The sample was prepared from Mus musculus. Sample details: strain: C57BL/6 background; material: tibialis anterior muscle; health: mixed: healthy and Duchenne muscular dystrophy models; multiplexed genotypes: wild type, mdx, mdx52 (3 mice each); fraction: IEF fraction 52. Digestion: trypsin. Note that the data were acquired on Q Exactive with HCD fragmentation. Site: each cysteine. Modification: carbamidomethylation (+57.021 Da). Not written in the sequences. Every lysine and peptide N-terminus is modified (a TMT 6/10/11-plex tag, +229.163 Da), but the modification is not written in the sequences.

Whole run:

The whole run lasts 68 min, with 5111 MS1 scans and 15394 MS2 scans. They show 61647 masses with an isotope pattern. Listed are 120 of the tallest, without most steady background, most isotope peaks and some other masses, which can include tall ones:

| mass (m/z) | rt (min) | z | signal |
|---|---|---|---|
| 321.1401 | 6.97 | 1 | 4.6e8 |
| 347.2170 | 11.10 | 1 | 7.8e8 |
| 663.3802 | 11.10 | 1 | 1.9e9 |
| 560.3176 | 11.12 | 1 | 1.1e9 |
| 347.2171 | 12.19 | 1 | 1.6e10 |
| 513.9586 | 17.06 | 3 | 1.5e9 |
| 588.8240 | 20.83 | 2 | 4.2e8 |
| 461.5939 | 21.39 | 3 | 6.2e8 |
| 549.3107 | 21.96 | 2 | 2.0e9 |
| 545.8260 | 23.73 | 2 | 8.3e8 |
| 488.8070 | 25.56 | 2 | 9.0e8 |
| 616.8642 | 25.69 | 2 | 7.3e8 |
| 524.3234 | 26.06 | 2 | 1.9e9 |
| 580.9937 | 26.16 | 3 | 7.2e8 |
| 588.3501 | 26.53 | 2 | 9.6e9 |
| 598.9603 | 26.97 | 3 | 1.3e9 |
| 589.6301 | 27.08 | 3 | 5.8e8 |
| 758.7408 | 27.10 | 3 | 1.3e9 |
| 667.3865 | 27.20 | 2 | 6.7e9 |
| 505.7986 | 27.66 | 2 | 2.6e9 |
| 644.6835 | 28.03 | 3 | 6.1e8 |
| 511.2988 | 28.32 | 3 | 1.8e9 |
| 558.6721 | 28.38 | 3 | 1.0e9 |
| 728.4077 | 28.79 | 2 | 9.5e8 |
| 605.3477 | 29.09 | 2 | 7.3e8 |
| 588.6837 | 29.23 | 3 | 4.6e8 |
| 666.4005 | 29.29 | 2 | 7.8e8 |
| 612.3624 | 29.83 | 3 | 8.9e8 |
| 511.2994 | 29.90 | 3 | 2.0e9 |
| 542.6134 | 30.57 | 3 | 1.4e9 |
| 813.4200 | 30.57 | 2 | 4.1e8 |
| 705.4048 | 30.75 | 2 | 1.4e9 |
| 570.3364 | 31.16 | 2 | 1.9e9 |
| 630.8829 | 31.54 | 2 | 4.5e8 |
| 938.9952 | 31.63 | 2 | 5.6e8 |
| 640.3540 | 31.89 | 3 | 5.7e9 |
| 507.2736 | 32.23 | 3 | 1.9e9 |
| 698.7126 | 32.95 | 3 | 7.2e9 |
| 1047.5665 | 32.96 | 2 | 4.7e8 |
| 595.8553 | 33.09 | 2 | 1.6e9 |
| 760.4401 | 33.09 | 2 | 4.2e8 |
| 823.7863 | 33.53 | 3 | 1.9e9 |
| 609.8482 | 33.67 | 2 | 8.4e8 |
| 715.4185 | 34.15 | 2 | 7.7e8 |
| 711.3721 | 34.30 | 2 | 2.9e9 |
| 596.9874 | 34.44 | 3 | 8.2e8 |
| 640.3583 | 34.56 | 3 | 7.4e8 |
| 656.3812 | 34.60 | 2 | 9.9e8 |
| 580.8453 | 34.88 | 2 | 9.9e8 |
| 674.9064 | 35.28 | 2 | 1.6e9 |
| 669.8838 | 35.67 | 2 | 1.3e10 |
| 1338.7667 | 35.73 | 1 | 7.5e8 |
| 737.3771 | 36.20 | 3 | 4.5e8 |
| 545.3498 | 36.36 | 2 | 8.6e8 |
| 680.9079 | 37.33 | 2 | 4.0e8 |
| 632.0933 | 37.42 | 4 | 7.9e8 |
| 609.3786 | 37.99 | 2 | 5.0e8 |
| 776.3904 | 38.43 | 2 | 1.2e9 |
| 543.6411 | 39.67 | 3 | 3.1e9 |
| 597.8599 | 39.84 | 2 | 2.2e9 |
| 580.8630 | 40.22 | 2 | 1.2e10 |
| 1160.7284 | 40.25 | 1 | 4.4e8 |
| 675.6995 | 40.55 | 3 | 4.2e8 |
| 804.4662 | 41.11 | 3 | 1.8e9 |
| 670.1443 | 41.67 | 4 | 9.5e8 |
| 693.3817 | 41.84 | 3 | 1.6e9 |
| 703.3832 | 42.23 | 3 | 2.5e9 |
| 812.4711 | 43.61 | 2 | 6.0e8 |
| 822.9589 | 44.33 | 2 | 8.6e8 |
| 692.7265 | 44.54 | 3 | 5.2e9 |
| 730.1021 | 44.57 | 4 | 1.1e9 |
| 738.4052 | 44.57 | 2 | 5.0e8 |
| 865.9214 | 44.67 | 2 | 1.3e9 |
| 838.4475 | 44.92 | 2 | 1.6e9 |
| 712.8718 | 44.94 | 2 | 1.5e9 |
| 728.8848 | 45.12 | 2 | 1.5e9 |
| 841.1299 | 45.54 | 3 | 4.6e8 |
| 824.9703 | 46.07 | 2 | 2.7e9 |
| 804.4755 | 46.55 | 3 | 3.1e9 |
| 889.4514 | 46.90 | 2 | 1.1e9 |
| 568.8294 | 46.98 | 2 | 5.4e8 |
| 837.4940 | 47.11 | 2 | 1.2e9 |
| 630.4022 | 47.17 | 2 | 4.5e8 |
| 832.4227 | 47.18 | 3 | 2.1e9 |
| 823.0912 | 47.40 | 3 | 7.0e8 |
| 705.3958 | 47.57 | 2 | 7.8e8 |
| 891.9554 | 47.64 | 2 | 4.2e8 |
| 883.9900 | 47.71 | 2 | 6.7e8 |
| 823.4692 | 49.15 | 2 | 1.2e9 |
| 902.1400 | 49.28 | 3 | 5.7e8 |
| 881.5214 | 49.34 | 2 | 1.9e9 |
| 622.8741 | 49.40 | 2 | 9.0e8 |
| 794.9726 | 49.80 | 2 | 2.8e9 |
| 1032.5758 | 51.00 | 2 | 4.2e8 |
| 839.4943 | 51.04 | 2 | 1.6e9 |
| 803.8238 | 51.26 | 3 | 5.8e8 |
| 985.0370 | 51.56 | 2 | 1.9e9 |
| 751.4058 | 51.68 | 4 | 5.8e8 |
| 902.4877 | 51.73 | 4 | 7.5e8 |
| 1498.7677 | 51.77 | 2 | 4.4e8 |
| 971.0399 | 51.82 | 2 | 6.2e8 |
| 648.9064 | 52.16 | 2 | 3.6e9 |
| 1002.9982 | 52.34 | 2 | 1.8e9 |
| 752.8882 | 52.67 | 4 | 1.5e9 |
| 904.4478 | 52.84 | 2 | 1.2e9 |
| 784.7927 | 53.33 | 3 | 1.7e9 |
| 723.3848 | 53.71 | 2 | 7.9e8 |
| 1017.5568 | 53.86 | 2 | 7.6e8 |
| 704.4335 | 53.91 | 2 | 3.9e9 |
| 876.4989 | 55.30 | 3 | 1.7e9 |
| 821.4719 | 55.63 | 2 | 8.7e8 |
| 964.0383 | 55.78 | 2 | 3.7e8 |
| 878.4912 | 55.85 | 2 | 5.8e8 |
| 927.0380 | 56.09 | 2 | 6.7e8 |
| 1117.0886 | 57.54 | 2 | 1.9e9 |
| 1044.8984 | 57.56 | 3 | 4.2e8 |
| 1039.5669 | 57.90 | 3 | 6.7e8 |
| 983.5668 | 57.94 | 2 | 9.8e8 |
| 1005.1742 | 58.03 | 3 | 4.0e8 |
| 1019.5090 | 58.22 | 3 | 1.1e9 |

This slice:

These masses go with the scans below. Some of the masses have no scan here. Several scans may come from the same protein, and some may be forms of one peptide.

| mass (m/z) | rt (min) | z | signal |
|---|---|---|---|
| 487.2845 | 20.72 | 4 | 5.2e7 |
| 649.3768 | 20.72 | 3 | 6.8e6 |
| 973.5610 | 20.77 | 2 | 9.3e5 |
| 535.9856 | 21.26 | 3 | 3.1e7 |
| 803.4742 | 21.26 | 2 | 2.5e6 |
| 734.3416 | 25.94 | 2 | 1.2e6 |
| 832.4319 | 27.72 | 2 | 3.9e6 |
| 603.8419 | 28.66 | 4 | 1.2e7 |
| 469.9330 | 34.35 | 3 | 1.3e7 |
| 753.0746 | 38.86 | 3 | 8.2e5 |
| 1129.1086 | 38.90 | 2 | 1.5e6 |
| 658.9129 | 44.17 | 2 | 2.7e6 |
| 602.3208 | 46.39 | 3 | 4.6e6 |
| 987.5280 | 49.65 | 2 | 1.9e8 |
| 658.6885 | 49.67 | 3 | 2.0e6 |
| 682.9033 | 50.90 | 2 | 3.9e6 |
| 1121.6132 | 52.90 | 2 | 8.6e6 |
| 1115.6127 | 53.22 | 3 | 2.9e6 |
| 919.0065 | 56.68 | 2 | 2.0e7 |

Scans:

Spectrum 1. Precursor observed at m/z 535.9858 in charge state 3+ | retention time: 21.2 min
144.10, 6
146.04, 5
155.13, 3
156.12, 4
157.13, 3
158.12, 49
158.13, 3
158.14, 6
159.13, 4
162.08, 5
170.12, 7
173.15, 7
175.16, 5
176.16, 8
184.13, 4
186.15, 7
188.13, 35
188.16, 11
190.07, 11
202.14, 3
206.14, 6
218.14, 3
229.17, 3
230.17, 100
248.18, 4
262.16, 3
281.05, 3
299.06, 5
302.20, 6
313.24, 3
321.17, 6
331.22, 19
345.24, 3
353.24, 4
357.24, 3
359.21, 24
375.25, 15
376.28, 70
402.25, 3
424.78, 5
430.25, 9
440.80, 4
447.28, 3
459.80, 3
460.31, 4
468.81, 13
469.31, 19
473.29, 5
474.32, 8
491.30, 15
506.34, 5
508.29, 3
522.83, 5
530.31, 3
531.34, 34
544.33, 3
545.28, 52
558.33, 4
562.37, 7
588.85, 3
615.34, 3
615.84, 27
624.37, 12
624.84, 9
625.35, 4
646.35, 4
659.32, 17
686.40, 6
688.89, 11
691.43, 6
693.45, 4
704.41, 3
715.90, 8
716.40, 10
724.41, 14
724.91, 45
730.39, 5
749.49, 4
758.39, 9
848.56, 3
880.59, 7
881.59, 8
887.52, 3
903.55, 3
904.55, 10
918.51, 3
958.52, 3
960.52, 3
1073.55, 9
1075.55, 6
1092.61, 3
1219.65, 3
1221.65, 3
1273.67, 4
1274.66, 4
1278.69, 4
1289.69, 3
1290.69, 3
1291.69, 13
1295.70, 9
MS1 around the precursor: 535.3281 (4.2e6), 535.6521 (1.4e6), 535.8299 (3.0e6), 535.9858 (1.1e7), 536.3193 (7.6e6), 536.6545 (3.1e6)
Call: EADNVKDK
Assignment confidence: 99%
Protein: Protein canopy homolog 2 (Cnpy2, Q9QXT0)
Identified fragments:
376.28 → y1
491.30 → y2
848.56 → y3
424.78 → y3²⁺
474.32 → y4²⁺
531.34 → y5²⁺
588.85 → y6²⁺
624.37 → y7²⁺
359.21 → b1
430.25 → b2
545.28 → b3
659.32 → b4
758.39 → b5
558.33 → b6²⁺
615.84 → b7²⁺
473.29 → y2-H2O
522.83 → y5-NH3²⁺
331.22 → a1
402.25 → a2
730.39 → a5
530.31 → precursor-NH3³⁺
686.40 → internal DNVK
230.17 → cleaved tag

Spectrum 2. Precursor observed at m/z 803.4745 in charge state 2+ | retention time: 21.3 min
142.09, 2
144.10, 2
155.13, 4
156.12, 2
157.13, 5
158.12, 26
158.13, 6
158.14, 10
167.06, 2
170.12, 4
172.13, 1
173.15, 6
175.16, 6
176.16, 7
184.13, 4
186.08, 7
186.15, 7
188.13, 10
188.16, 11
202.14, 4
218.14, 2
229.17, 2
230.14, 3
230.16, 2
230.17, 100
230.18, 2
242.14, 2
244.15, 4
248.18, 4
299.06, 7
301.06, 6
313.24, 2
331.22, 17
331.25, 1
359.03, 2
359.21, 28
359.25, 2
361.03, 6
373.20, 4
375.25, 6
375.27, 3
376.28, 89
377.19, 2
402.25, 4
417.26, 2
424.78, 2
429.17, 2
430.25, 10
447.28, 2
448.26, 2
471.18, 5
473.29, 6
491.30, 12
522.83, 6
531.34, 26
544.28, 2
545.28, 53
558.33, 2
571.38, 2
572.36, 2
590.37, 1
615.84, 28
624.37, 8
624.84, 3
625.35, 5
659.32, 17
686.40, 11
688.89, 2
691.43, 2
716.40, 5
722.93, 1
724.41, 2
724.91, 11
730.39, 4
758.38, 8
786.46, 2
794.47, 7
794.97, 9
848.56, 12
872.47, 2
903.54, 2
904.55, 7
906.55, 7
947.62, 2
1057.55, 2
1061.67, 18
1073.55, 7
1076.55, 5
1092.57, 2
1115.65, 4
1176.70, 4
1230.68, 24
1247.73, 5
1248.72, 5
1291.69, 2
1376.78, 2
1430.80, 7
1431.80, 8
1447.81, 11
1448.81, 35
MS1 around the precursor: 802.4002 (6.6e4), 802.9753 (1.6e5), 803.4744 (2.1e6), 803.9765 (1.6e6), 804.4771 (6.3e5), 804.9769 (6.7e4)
Same neutral mass as scan 1, at another charge and at about the same time. Shared peaks include that scan's b5, b6²⁺, b7²⁺, y1, y2, y3, y5²⁺ and y7²⁺.
Call: EADNVKDK
Assignment confidence: 99%
Protein: Protein canopy homolog 2 (Cnpy2, Q9QXT0)
Identified fragments:
376.28 → y1
491.30 → y2
848.56 → y3
947.62 → y4
1061.67 → y5
531.34 → y5²⁺
1176.70 → y6
1247.73 → y7
624.37 → y7²⁺
359.21 → b1
430.25 → b2
545.28 → b3
659.32 → b4
758.38 → b5
1115.65 → b6
558.33 → b6²⁺
1230.68 → b7
615.84 → b7²⁺
359.25 → y1-NH3
473.29 → y2-H2O
522.83 → y5-NH3²⁺
331.22 → a1
402.25 → a2
730.39 → a5
794.47 → precursor-H2O²⁺
571.38 → internal NVK
572.36 → internal VKD
686.40 → internal DNVK
230.17 → cleaved tag
794.97 → precursor-H2O²⁺ M+1

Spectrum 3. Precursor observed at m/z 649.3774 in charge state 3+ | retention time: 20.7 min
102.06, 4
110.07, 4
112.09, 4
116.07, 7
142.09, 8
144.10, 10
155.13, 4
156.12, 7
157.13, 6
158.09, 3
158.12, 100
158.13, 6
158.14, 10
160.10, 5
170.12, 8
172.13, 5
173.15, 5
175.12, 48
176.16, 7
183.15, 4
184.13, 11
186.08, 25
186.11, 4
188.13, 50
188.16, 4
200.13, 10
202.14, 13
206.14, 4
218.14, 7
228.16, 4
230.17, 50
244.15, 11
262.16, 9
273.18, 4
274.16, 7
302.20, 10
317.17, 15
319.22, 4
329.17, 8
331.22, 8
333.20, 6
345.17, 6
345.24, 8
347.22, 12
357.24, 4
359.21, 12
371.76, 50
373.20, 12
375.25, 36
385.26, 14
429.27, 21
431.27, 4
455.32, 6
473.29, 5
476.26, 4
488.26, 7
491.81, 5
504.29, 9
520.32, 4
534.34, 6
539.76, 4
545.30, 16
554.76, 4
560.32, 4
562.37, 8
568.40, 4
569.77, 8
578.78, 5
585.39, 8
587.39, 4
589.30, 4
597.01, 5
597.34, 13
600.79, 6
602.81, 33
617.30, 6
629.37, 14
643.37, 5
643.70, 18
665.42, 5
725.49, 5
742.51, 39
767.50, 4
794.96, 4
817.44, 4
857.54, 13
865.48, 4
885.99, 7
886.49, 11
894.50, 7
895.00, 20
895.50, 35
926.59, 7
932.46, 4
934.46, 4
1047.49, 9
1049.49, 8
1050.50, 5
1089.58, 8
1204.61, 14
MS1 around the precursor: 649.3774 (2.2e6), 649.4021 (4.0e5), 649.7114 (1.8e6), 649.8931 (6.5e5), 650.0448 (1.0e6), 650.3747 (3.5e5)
Call: EEEKDDKPIR
Assignment confidence: 99%
Protein: 26S proteasome regulatory subunit 7 (Psmc2, P46471)
Identified fragments:
175.12 → y1
385.26 → y3
742.51 → y4
371.76 → y4²⁺
857.54 → y5
429.27 → y5²⁺
665.42 → y7²⁺
359.21 → b1
488.26 → b2
617.30 → b3
1089.58 → b5
545.30 → b5²⁺
1204.61 → b6
602.81 → b6²⁺
158.09 → y1-NH3
725.49 → y4-NH3
331.22 → a1
589.30 → a3
643.37 → precursor-H2O³⁺
643.70 → precursor-NH3³⁺
568.40 → internal KPI
102.06 → immonium E
112.09 → immonium R-NH3
230.17 → cleaved tag

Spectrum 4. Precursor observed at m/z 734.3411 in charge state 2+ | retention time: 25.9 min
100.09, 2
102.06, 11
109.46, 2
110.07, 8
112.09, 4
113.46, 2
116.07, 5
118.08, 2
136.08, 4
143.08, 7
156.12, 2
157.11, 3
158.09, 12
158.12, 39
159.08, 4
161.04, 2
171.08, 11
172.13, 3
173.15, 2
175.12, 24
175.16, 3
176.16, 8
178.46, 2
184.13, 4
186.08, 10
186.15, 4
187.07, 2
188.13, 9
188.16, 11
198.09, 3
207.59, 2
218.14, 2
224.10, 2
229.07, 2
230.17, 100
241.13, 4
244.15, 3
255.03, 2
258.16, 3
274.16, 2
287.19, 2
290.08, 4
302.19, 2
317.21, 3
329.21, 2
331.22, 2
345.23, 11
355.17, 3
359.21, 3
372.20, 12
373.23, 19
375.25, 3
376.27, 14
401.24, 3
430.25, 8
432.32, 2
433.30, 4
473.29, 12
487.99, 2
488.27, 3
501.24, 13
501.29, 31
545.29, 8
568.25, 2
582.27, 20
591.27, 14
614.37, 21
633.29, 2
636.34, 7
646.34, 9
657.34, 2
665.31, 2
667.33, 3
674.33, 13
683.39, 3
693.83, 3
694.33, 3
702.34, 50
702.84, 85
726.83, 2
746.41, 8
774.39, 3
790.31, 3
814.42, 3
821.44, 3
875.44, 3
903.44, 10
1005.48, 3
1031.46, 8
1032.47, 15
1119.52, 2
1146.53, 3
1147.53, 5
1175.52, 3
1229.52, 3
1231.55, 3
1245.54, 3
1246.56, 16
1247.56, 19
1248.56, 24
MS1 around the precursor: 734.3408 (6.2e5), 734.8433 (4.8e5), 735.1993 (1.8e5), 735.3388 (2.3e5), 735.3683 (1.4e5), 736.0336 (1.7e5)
Call: E[Methyl]GALCEENM[Oxidation]R
Assignment confidence: 90%
Protein: Elongation factor 2 (Eef2, P58252)
Identified fragments:
175.12 → y1
373.23 → b1
430.25 → b2
501.29 → b3
614.37 → b4
774.39 → b5
903.44 → b6
1146.53 → b8
157.11 → y1-H2O
158.09 → y1-NH3
258.16 → y2-CH4SO
372.20 → y3-CH4SO
501.24 → y4-CH4SO
790.31 → y6-CH4SO
1031.46 → y9-CH4SO
345.23 → a1
473.29 → a3
746.41 → a5
875.44 → a6
702.34 → precursor-CH4SO²⁺
102.06 → immonium E
112.09 → immonium R-NH3
230.17 → cleaved tag
702.84 → precursor-CH4SO²⁺ M+1
1147.53 → b8 M+1

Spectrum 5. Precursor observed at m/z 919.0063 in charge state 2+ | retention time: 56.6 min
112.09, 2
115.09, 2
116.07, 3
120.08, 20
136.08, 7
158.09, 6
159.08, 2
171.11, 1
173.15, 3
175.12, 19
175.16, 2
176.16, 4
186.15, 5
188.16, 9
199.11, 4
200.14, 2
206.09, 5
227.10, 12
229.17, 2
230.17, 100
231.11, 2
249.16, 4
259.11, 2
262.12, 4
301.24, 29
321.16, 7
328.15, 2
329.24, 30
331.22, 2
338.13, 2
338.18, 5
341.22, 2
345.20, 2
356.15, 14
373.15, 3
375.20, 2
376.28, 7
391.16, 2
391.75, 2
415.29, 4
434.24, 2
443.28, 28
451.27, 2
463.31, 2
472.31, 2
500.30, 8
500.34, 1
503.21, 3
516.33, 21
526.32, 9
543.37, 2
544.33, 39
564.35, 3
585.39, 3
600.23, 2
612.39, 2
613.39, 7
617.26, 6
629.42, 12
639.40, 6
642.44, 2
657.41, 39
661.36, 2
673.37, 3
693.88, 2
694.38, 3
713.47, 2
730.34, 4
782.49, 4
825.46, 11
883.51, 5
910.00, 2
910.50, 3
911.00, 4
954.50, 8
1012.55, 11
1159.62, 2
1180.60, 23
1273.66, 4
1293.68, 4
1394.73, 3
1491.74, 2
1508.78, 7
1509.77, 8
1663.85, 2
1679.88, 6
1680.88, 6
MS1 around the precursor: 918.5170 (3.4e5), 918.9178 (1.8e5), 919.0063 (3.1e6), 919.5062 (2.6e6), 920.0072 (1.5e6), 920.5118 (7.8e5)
Call: VNTLPEEFNLLYR
Assignment confidence: 99%
Protein: Popeye domain-containing protein 2 (Popdc2, Q9ES82)
Identified fragments:
175.12 → y1
338.18 → y2
451.27 → y3
564.35 → y4
825.46 → y6
954.50 → y7
1180.60 → y9
1293.68 → y10
1394.73 → y11
1508.78 → y12
329.24 → b1
443.28 → b2
544.33 → b3
657.41 → b4
883.51 → b6
1012.55 → b7
1159.62 → b8
1273.66 → b9
158.09 → y1-NH3
321.16 → y2-NH3
434.24 → y3-NH3
661.36 → y5-NH3
1491.74 → y12-NH3
526.32 → b3-H2O
639.40 → b4-H2O
301.24 → a1
415.29 → a2
516.33 → a3
629.42 → a4
910.00 → precursor-H2O²⁺
910.50 → precursor-NH3²⁺
199.11 → internal PE-CO
227.10 → internal PE
262.12 → internal FN
338.13 → internal PEE-H2O
341.22 → internal NLL
356.15 → internal PEE
373.15 → internal EFN-H2O
375.20 → internal FNL
391.16 → internal EFN
503.21 → internal PEEF
617.26 → internal PEEFN
730.34 → internal PEEFNL
112.09 → immonium R-NH3
120.08 → immonium F
136.08 → immonium Y
230.17 → cleaved tag
911.00 → precursor-NH3²⁺ M+1
1509.77 → y12 M+1

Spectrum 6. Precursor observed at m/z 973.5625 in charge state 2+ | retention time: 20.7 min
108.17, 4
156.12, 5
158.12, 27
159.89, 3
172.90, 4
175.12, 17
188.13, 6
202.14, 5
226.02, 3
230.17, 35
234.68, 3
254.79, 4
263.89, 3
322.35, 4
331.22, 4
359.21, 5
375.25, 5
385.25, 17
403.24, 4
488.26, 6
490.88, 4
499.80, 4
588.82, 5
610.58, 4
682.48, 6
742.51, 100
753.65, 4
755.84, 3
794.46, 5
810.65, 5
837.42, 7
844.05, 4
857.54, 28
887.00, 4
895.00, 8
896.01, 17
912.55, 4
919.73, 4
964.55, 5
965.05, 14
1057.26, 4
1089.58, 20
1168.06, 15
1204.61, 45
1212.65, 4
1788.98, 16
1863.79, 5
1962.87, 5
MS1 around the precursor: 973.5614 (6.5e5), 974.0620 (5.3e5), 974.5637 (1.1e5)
Same neutral mass as scan 3, at another charge and at about the same time. The peaks in common include that scan's b1, b2, b5, b6, y1, y3, y4 and y5.
Call: EEEKDDKPIR
Assignment confidence: 99%
Protein: 26S proteasome regulatory subunit 7 (Psmc2, P46471)
Identified fragments:
175.12 → y1
385.25 → y3
742.51 → y4
857.54 → y5
794.46 → y9²⁺
359.21 → b1
488.26 → b2
1089.58 → b5
1204.61 → b6
331.22 → a1
964.55 → precursor-H2O²⁺
965.05 → precursor-NH3²⁺
230.17 → cleaved tag

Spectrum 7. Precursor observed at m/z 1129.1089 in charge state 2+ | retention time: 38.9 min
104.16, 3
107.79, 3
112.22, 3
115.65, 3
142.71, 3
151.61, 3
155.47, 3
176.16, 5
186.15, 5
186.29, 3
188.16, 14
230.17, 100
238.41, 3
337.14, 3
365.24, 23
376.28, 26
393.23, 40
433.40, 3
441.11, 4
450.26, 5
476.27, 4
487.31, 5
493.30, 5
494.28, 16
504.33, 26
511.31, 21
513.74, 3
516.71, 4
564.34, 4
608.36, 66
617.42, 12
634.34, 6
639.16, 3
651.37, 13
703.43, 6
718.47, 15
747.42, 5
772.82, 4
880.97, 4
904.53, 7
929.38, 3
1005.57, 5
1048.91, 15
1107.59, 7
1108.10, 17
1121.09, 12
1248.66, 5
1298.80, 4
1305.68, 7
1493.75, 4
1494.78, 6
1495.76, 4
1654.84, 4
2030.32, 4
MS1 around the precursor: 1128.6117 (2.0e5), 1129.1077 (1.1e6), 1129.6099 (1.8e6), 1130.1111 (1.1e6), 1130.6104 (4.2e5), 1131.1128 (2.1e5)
Call: YTRISTGGGETGETLQK at M+1
Assignment confidence: 90%
Protein: Periostin (Postn, Q62009)
Identified fragments:
376.28 → y1
504.33 → y2
617.42 → y3
718.47 → y4
904.53 → y6
1005.57 → y7
1248.66 → y10
1305.68 → y11
1493.75 → y13
393.23 → b1
494.28 → b2
487.31 → y2-NH3
476.27 → b2-H2O
365.24 → a1
230.17 → cleaved tag

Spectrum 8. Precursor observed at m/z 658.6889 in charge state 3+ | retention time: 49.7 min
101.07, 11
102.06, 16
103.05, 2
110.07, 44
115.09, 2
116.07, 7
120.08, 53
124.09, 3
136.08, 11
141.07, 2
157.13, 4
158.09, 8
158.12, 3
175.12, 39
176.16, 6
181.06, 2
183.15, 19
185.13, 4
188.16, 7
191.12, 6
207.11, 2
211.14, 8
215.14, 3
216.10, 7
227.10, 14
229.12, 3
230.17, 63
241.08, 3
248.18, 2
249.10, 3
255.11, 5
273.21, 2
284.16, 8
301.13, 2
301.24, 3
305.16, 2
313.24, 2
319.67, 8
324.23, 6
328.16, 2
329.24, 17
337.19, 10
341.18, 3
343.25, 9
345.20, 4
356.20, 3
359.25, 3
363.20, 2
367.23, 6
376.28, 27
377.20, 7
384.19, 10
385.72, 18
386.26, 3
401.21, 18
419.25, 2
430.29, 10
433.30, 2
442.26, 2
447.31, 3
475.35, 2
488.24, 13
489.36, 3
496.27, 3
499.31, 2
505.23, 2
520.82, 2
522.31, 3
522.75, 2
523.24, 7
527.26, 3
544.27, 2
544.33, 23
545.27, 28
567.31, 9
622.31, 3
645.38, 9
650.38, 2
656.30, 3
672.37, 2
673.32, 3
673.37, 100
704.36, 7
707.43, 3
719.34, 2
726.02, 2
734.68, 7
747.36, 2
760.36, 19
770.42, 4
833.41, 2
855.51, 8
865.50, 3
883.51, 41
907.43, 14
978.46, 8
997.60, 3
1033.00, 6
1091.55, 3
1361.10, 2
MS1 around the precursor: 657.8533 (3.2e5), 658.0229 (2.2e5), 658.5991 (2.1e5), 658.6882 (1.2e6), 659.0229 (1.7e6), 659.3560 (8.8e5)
Call: VTNEPILAFSQGSPER
Assignment confidence: 99%
Protein: Delta-1-pyrroline-5-carboxylate dehydrogenase, mitochondrial (Aldh4a1, Q8CHT0)
Identified fragments:
175.12 → y1
401.21 → y3
488.24 → y4
545.27 → y5
760.36 → y7
907.43 → y8
978.46 → y9
1091.55 → y10
329.24 → b1
430.29 → b2
544.33 → b3
673.37 → b4
770.42 → b5
883.51 → b6
158.09 → y1-NH3
384.19 → y3-NH3
527.26 → y5-H2O
656.30 → y6-NH3
328.16 → y6-H2O²⁺
865.50 → b6-H2O
301.24 → a1
645.38 → a4
855.51 → a6
157.13 → internal LA-CO
183.15 → internal PI-CO
185.13 → internal LA
211.14 → internal PI
216.10 → internal TN
227.10 → internal EP
324.23 → internal PIL
101.07 → immonium Q
102.06 → immonium E
120.08 → immonium F
230.17 → cleaved tag

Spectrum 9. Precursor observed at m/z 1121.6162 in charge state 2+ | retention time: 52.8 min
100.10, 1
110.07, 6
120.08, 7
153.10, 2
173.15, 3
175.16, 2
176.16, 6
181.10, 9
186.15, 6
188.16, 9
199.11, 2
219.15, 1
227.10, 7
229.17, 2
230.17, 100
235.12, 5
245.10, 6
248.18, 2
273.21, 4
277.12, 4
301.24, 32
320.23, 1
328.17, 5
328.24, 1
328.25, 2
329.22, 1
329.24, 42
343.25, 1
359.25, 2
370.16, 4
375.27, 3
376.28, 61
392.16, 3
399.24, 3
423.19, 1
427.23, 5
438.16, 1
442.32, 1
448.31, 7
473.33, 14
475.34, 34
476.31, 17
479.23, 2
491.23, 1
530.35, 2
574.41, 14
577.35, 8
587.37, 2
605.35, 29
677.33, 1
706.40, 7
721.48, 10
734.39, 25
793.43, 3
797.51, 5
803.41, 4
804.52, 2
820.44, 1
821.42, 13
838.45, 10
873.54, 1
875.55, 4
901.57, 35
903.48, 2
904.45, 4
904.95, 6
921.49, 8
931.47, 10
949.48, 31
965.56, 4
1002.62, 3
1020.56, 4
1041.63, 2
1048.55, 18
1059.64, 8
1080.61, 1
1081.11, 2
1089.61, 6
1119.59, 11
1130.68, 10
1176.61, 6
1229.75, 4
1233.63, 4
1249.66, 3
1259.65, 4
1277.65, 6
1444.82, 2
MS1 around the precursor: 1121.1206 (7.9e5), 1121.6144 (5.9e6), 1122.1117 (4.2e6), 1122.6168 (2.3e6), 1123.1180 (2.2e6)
Call: VFEESQVAGTPM[Oxidation]FVVK
Assignment confidence: 85%
Other contenders: VFEESQVAGTP[Oxidation]MFVVK 10%
Protein: Elongation factor 2 (Eef2, P58252)
Identified fragments under the best match:
376.28 → y1
475.34 → y2
574.41 → y3
721.48 → y4
965.56 → y6
329.24 → b1
476.31 → b2
605.35 → b3
734.39 → b4
821.42 → b5
949.48 → b6
1048.55 → b7
1119.59 → b8
1176.61 → b9
1277.65 → b10
359.25 → y1-NH3
804.52 → y5-CH4SO
901.57 → y6-CH4SO
1002.62 → y7-CH4SO
1059.64 → y8-CH4SO
1130.68 → y9-CH4SO
1229.75 → y10-CH4SO
803.41 → b5-H2O
931.47 → b6-H2O
1259.65 → b10-H2O
301.24 → a1
448.31 → a2
577.35 → a3
706.40 → a4
793.43 → a5
921.49 → a6
1020.56 → a7
1249.66 → a10
1089.61 → precursor-CH4SO²⁺
181.10 → internal TP-H2O
199.11 → internal TP
245.10 → internal PM[Oxidation]
277.12 → internal FE
392.16 → internal PM[Oxidation]F
491.23 → internal PM[Oxidation]FV
120.08 → immonium F
230.17 → cleaved tag

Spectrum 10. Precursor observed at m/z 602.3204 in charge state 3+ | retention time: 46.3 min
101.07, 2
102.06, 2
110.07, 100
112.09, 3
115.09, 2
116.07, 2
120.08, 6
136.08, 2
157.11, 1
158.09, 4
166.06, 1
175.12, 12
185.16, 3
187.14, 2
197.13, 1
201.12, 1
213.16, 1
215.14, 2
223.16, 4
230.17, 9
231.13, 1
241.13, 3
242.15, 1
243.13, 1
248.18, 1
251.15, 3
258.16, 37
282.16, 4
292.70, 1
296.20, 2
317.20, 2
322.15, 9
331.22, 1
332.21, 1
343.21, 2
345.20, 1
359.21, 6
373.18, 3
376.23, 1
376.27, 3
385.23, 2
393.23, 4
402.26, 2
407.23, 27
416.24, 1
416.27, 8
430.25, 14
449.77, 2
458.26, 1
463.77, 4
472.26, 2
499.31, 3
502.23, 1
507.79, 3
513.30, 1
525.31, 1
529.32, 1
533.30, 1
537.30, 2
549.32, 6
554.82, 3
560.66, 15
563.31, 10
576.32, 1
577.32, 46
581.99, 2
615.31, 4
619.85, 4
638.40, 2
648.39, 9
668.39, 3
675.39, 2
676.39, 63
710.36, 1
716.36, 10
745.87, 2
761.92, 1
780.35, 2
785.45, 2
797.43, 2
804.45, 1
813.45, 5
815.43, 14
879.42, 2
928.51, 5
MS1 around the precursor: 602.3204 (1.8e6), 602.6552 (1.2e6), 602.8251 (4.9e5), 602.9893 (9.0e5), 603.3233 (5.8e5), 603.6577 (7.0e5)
Call: EAFVHIVTLEDM[Oxidation]R
Assignment confidence: 99%
Protein: RNA-binding protein 12 (Rbm12, Q8R4X3)
Identified fragments:
175.12 → y1
322.15 → y2
780.35 → y6
879.42 → y7
359.21 → b1
430.25 → b2
577.32 → b3
676.39 → b4
813.45 → b5
407.23 → b5²⁺
463.77 → b6²⁺
513.30 → b7²⁺
157.11 → y1-H2O
158.09 → y1-NH3
258.16 → y2-CH4SO
373.18 → y3-CH4SO
502.23 → y4-CH4SO
615.31 → y5-CH4SO
716.36 → y6-CH4SO
815.43 → y7-CH4SO
928.51 → y8-CH4SO
554.82 → b8-H2O²⁺
331.22 → a1
402.26 → a2
549.32 → a3
648.39 → a4
785.45 → a5
185.16 → internal IV-CO
187.14 → internal TL-CO
197.13 → internal TL-H2O
201.12 → internal VT
213.16 → internal IV
215.14 → internal TL
223.16 → internal HI-CO
243.13 → internal LE
251.15 → internal HI
102.06 → immonium E
110.07 → immonium H
112.09 → immonium R-NH3
120.08 → immonium F
230.17 → cleaved tag

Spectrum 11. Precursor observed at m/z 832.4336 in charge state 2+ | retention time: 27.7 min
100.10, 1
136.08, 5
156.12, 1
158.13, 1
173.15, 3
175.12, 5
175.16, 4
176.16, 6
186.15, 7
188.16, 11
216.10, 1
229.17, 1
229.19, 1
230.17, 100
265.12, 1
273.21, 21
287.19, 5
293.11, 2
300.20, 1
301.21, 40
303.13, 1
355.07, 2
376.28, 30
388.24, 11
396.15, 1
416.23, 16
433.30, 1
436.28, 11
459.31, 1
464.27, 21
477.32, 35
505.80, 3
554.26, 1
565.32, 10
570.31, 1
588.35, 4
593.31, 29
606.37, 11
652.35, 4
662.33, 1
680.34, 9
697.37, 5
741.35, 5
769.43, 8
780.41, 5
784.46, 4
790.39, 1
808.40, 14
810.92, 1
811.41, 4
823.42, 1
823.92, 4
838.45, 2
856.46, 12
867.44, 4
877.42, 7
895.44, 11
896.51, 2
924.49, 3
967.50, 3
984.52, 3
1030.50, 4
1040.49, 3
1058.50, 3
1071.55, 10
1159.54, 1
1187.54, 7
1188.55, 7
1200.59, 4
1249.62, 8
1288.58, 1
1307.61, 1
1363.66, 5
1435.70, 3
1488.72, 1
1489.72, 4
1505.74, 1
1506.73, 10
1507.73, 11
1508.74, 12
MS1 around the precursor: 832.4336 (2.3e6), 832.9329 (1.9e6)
Call: AYESQSYETK
Assignment confidence: 99%
Protein: SUN domain-containing protein 1 (Sun1, Q9D666)
Identified fragments:
376.28 → y1
477.32 → y2
606.37 → y3
769.43 → y4
856.46 → y5
984.52 → y6
1071.55 → y7
1200.59 → y8
1363.66 → y9
301.21 → b1
464.27 → b2
593.31 → b3
680.34 → b4
808.40 → b5
895.44 → b6
1058.50 → b7
1187.54 → b8
1288.58 → b9
459.31 → y2-H2O
588.35 → y3-H2O
838.45 → y5-H2O
967.50 → y6-NH3
662.33 → b4-H2O
790.39 → b5-H2O
877.42 → b6-H2O
1040.49 → b7-H2O
273.21 → a1
436.28 → a2
565.32 → a3
652.35 → a4
780.41 → a5
867.44 → a6
1030.50 → a7
1159.54 → a8
823.42 → precursor-H2O²⁺
823.92 → precursor-NH3²⁺
216.10 → internal SQ
265.12 → internal YE-CO
293.11 → internal YE
303.13 → internal SQS
136.08 → immonium Y
230.17 → cleaved tag
1188.55 → b8 M+1

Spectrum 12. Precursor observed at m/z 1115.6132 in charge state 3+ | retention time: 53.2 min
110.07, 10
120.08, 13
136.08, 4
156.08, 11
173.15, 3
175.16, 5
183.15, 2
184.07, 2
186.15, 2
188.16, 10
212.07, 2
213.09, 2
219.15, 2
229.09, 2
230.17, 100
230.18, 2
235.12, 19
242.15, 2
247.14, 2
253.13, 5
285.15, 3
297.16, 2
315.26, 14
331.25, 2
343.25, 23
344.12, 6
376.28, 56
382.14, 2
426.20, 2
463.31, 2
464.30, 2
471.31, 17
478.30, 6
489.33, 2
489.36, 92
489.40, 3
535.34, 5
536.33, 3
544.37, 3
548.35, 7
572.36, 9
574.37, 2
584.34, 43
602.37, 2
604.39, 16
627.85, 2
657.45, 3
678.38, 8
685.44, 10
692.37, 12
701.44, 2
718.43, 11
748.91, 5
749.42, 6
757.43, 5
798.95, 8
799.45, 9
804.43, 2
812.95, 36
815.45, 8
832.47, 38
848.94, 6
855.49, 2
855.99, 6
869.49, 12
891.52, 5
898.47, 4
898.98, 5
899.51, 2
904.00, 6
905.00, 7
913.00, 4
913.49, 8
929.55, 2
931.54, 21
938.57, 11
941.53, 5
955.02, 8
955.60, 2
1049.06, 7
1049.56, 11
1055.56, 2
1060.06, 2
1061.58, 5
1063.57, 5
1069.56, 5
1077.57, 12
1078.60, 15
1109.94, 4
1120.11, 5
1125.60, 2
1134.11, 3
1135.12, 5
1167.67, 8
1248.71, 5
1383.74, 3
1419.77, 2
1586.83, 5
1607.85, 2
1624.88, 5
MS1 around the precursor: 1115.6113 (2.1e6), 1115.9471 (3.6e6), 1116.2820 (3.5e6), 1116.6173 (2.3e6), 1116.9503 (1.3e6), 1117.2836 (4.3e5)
Call: LQTLNRPDSELQLSTGNGLFVNNDLK
Assignment confidence: 99%
Protein: Alpha-1-antitrypsin 1-1 (Serpina1a, P07758) (or a close relative)
Identified fragments:
376.28 → y1
489.36 → y2
604.39 → y3
718.43 → y4
832.47 → y5
931.54 → y6
1078.60 → y7
1248.71 → y9
1419.77 → y11
1607.85 → y13
804.43 → y13²⁺
343.25 → b1
471.31 → b2
572.36 → b3
685.44 → b4
478.30 → b6²⁺
1167.67 → b8
584.34 → b8²⁺
627.85 → b9²⁺
1383.74 → b10
692.37 → b10²⁺
748.91 → b11²⁺
1624.88 → b12
812.95 → b12²⁺
869.49 → b13²⁺
913.00 → b14²⁺
1049.06 → b17²⁺
1077.57 → b18²⁺
1134.11 → b19²⁺
815.45 → y5-NH3
1061.58 → y7-NH3
938.57 → b6-NH3
904.00 → b14-H2O²⁺
955.02 → b15-NH3²⁺
1125.60 → b19-NH3²⁺
315.26 → a1
544.37 → a3
657.45 → a4
1109.94 → precursor-NH3³⁺
213.09 → internal PD
219.15 → internal FV-CO
229.09 → internal NN
242.15 → internal LQ
247.14 → internal FV
285.15 → internal NGL
344.12 → internal NND
120.08 → immonium F
230.17 → cleaved tag
749.42 → b11²⁺ M+1
1049.56 → b17²⁺ M+1

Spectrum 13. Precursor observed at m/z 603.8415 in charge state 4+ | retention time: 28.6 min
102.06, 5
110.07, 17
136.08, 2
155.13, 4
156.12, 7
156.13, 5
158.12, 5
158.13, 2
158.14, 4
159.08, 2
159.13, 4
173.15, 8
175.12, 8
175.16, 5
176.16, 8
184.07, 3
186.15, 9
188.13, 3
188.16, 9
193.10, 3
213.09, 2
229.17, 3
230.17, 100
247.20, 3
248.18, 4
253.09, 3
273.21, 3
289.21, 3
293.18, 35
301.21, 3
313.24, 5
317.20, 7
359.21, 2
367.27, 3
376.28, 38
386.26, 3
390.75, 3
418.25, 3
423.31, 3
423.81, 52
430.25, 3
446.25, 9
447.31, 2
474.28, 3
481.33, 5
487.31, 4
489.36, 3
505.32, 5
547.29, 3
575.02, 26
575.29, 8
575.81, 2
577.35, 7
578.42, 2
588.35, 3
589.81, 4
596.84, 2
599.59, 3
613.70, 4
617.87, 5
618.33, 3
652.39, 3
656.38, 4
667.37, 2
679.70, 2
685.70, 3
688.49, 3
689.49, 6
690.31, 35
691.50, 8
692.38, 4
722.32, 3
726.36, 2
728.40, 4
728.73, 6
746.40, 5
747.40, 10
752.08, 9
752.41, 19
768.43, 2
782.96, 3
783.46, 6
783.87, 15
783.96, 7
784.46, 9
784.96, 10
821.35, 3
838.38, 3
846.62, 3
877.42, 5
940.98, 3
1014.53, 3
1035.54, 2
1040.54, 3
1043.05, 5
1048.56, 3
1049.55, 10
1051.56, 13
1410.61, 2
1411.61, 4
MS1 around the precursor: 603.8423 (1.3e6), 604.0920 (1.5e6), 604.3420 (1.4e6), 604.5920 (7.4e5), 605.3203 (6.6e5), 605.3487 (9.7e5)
Call: SEEDMKGSEDLKK
Assignment confidence: 99%
Protein: Myoglobin (Mb, P04247)
Identified fragments:
376.28 → y1
367.27 → y2²⁺
846.62 → y3
423.81 → y3²⁺
481.33 → y4²⁺
617.87 → y7²⁺
575.02 → y9³⁺
656.38 → y11³⁺
317.20 → b1
446.25 → b2
575.29 → b3
690.31 → b4
821.35 → b5
589.81 → b6²⁺
618.33 → b7²⁺
726.36 → b9²⁺
783.87 → b10²⁺
679.70 → b12³⁺
289.21 → a1
418.25 → a2
547.29 → a3
599.59 → precursor-NH3⁴⁺
102.06 → immonium E
230.17 → cleaved tag

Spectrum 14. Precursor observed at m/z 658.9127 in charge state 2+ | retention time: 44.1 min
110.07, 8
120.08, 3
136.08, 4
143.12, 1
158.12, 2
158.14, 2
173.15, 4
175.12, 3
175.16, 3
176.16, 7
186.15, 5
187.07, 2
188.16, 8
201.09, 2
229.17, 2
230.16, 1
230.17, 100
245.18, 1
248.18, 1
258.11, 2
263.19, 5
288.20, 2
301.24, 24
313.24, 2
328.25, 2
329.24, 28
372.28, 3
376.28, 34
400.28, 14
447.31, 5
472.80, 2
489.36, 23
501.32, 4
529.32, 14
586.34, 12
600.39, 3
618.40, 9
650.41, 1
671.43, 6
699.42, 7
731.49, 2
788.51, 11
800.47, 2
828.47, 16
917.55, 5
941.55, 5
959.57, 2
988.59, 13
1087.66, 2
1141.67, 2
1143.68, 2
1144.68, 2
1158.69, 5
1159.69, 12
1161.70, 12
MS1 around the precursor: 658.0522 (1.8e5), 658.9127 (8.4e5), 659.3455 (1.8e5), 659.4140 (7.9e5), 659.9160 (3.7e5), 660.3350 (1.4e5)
Call: VAEGLELK
Assignment confidence: 99%
Protein: Delta(14)-sterol reductase TM7SF2 (Tm7sf2, Q71KT5)
Identified fragments:
376.28 → y1
489.36 → y2
618.40 → y3
731.49 → y4
788.51 → y5
917.55 → y6
988.59 → y7
329.24 → b1
400.28 → b2
529.32 → b3
586.34 → b4
699.42 → b5
828.47 → b6
941.55 → b7
600.39 → y3-H2O
301.24 → a1
372.28 → a2
501.32 → a3
671.43 → a5
800.47 → a6
187.07 → internal EG
201.09 → internal AE
258.11 → internal AEG
230.17 → cleaved tag

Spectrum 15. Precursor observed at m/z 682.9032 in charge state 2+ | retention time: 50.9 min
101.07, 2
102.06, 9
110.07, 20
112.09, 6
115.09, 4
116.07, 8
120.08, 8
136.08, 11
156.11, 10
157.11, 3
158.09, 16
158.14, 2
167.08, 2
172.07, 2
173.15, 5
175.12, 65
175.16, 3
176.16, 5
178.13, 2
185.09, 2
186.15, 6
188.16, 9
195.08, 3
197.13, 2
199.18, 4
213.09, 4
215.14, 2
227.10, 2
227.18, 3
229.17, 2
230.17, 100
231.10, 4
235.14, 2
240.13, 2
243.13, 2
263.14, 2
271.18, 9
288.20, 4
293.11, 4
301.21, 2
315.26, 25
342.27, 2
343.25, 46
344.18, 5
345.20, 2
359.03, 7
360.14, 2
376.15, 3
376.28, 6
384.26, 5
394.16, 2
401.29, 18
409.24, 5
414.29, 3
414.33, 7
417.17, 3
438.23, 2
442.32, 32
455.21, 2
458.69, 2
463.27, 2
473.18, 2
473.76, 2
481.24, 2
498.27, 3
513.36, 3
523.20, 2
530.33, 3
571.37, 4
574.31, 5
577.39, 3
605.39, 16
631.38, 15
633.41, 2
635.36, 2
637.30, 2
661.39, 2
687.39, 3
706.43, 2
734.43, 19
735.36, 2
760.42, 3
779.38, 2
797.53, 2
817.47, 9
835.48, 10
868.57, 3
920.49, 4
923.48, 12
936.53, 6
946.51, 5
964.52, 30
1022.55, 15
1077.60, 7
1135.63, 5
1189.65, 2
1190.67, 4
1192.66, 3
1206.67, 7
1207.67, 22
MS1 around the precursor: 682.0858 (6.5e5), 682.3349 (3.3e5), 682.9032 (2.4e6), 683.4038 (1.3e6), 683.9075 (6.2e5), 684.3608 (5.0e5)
Call: LVYETELLR
Assignment confidence: 99%
Protein: Golgb1 protein (Golgb1, B2RWW2)
Identified fragments:
175.12 → y1
288.20 → y2
401.29 → y3
530.33 → y4
631.38 → y5
760.42 → y6
923.48 → y7
1022.55 → y8
343.25 → b1
442.32 → b2
605.39 → b3
734.43 → b4
835.48 → b5
964.52 → b6
1077.60 → b7
157.11 → y1-H2O
158.09 → y1-NH3
271.18 → y2-NH3
384.26 → y3-NH3
817.47 → b5-H2O
946.51 → b6-H2O
315.26 → a1
414.33 → a2
577.39 → a3
706.43 → a4
936.53 → a6
199.18 → internal LL-CO
213.09 → internal ET-H2O
215.14 → internal EL-CO
227.18 → internal LL
231.10 → internal ET
235.14 → internal VY-CO
243.13 → internal EL
263.14 → internal VY
293.11 → internal YE
344.18 → internal TEL
360.14 → internal ETE
376.15 → internal YET-H2O
394.16 → internal YET
523.20 → internal YETE
102.06 → immonium E
112.09 → immonium R-NH3
136.08 → immonium Y
230.17 → cleaved tag

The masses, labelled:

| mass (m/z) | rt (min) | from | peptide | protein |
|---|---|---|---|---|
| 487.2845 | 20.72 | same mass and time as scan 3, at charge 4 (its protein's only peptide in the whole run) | EEEKDDKPIR | Psmc2 (rests on one peptide) |
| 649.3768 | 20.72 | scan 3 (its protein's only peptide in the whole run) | EEEKDDKPIR | Psmc2 (rests on one peptide) |
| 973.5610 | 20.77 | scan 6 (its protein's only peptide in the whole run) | EEEKDDKPIR | Psmc2 (rests on one peptide) |
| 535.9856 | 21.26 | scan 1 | EADNVKDK | Cnpy2 |
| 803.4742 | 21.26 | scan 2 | EADNVKDK | Cnpy2 |
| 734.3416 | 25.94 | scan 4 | E[Methyl]GALCEENM[Oxidation]R | Eef2 |
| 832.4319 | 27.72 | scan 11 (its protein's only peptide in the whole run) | AYESQSYETK | Sun1 (rests on one peptide) |
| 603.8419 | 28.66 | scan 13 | SEEDMKGSEDLKK | Mb |
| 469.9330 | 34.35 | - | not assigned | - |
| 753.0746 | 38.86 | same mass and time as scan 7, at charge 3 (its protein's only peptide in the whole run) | YTRISTGGGETGETLQK at M+1 | Postn (rests on one peptide) |
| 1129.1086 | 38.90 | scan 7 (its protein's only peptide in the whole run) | YTRISTGGGETGETLQK at M+1 | Postn (rests on one peptide) |
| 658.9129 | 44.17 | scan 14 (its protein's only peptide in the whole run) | VAEGLELK | Tm7sf2 (rests on one peptide) |
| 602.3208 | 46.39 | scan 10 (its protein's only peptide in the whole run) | EAFVHIVTLEDM[Oxidation]R | Rbm12 (rests on one peptide) |
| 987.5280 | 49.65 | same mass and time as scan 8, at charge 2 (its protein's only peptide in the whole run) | VTNEPILAFSQGSPER | Aldh4a1 (rests on one peptide) |
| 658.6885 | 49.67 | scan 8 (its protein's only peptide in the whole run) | VTNEPILAFSQGSPER | Aldh4a1 (rests on one peptide) |
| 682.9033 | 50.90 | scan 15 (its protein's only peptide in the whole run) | LVYETELLR | Golgb1 (rests on one peptide) |
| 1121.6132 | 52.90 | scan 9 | VFEESQVAGTPM[Oxidation]FVVK (site uncertain) | Eef2 |
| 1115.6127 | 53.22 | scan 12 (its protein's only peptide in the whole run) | LQTLNRPDSELQLSTGNGLFVNNDLK | Serpina1a (or a close relative) (rests on one peptide) |
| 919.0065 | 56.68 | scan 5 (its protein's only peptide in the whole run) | VNTLPEEFNLLYR | Popdc2 (rests on one peptide) |

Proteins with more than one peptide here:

- Scans 4 and 9: 2 peptides of Elongation factor 2 (Eef2, P58252). These scans cover residues 689-698 and 770-785 of its 858 residues.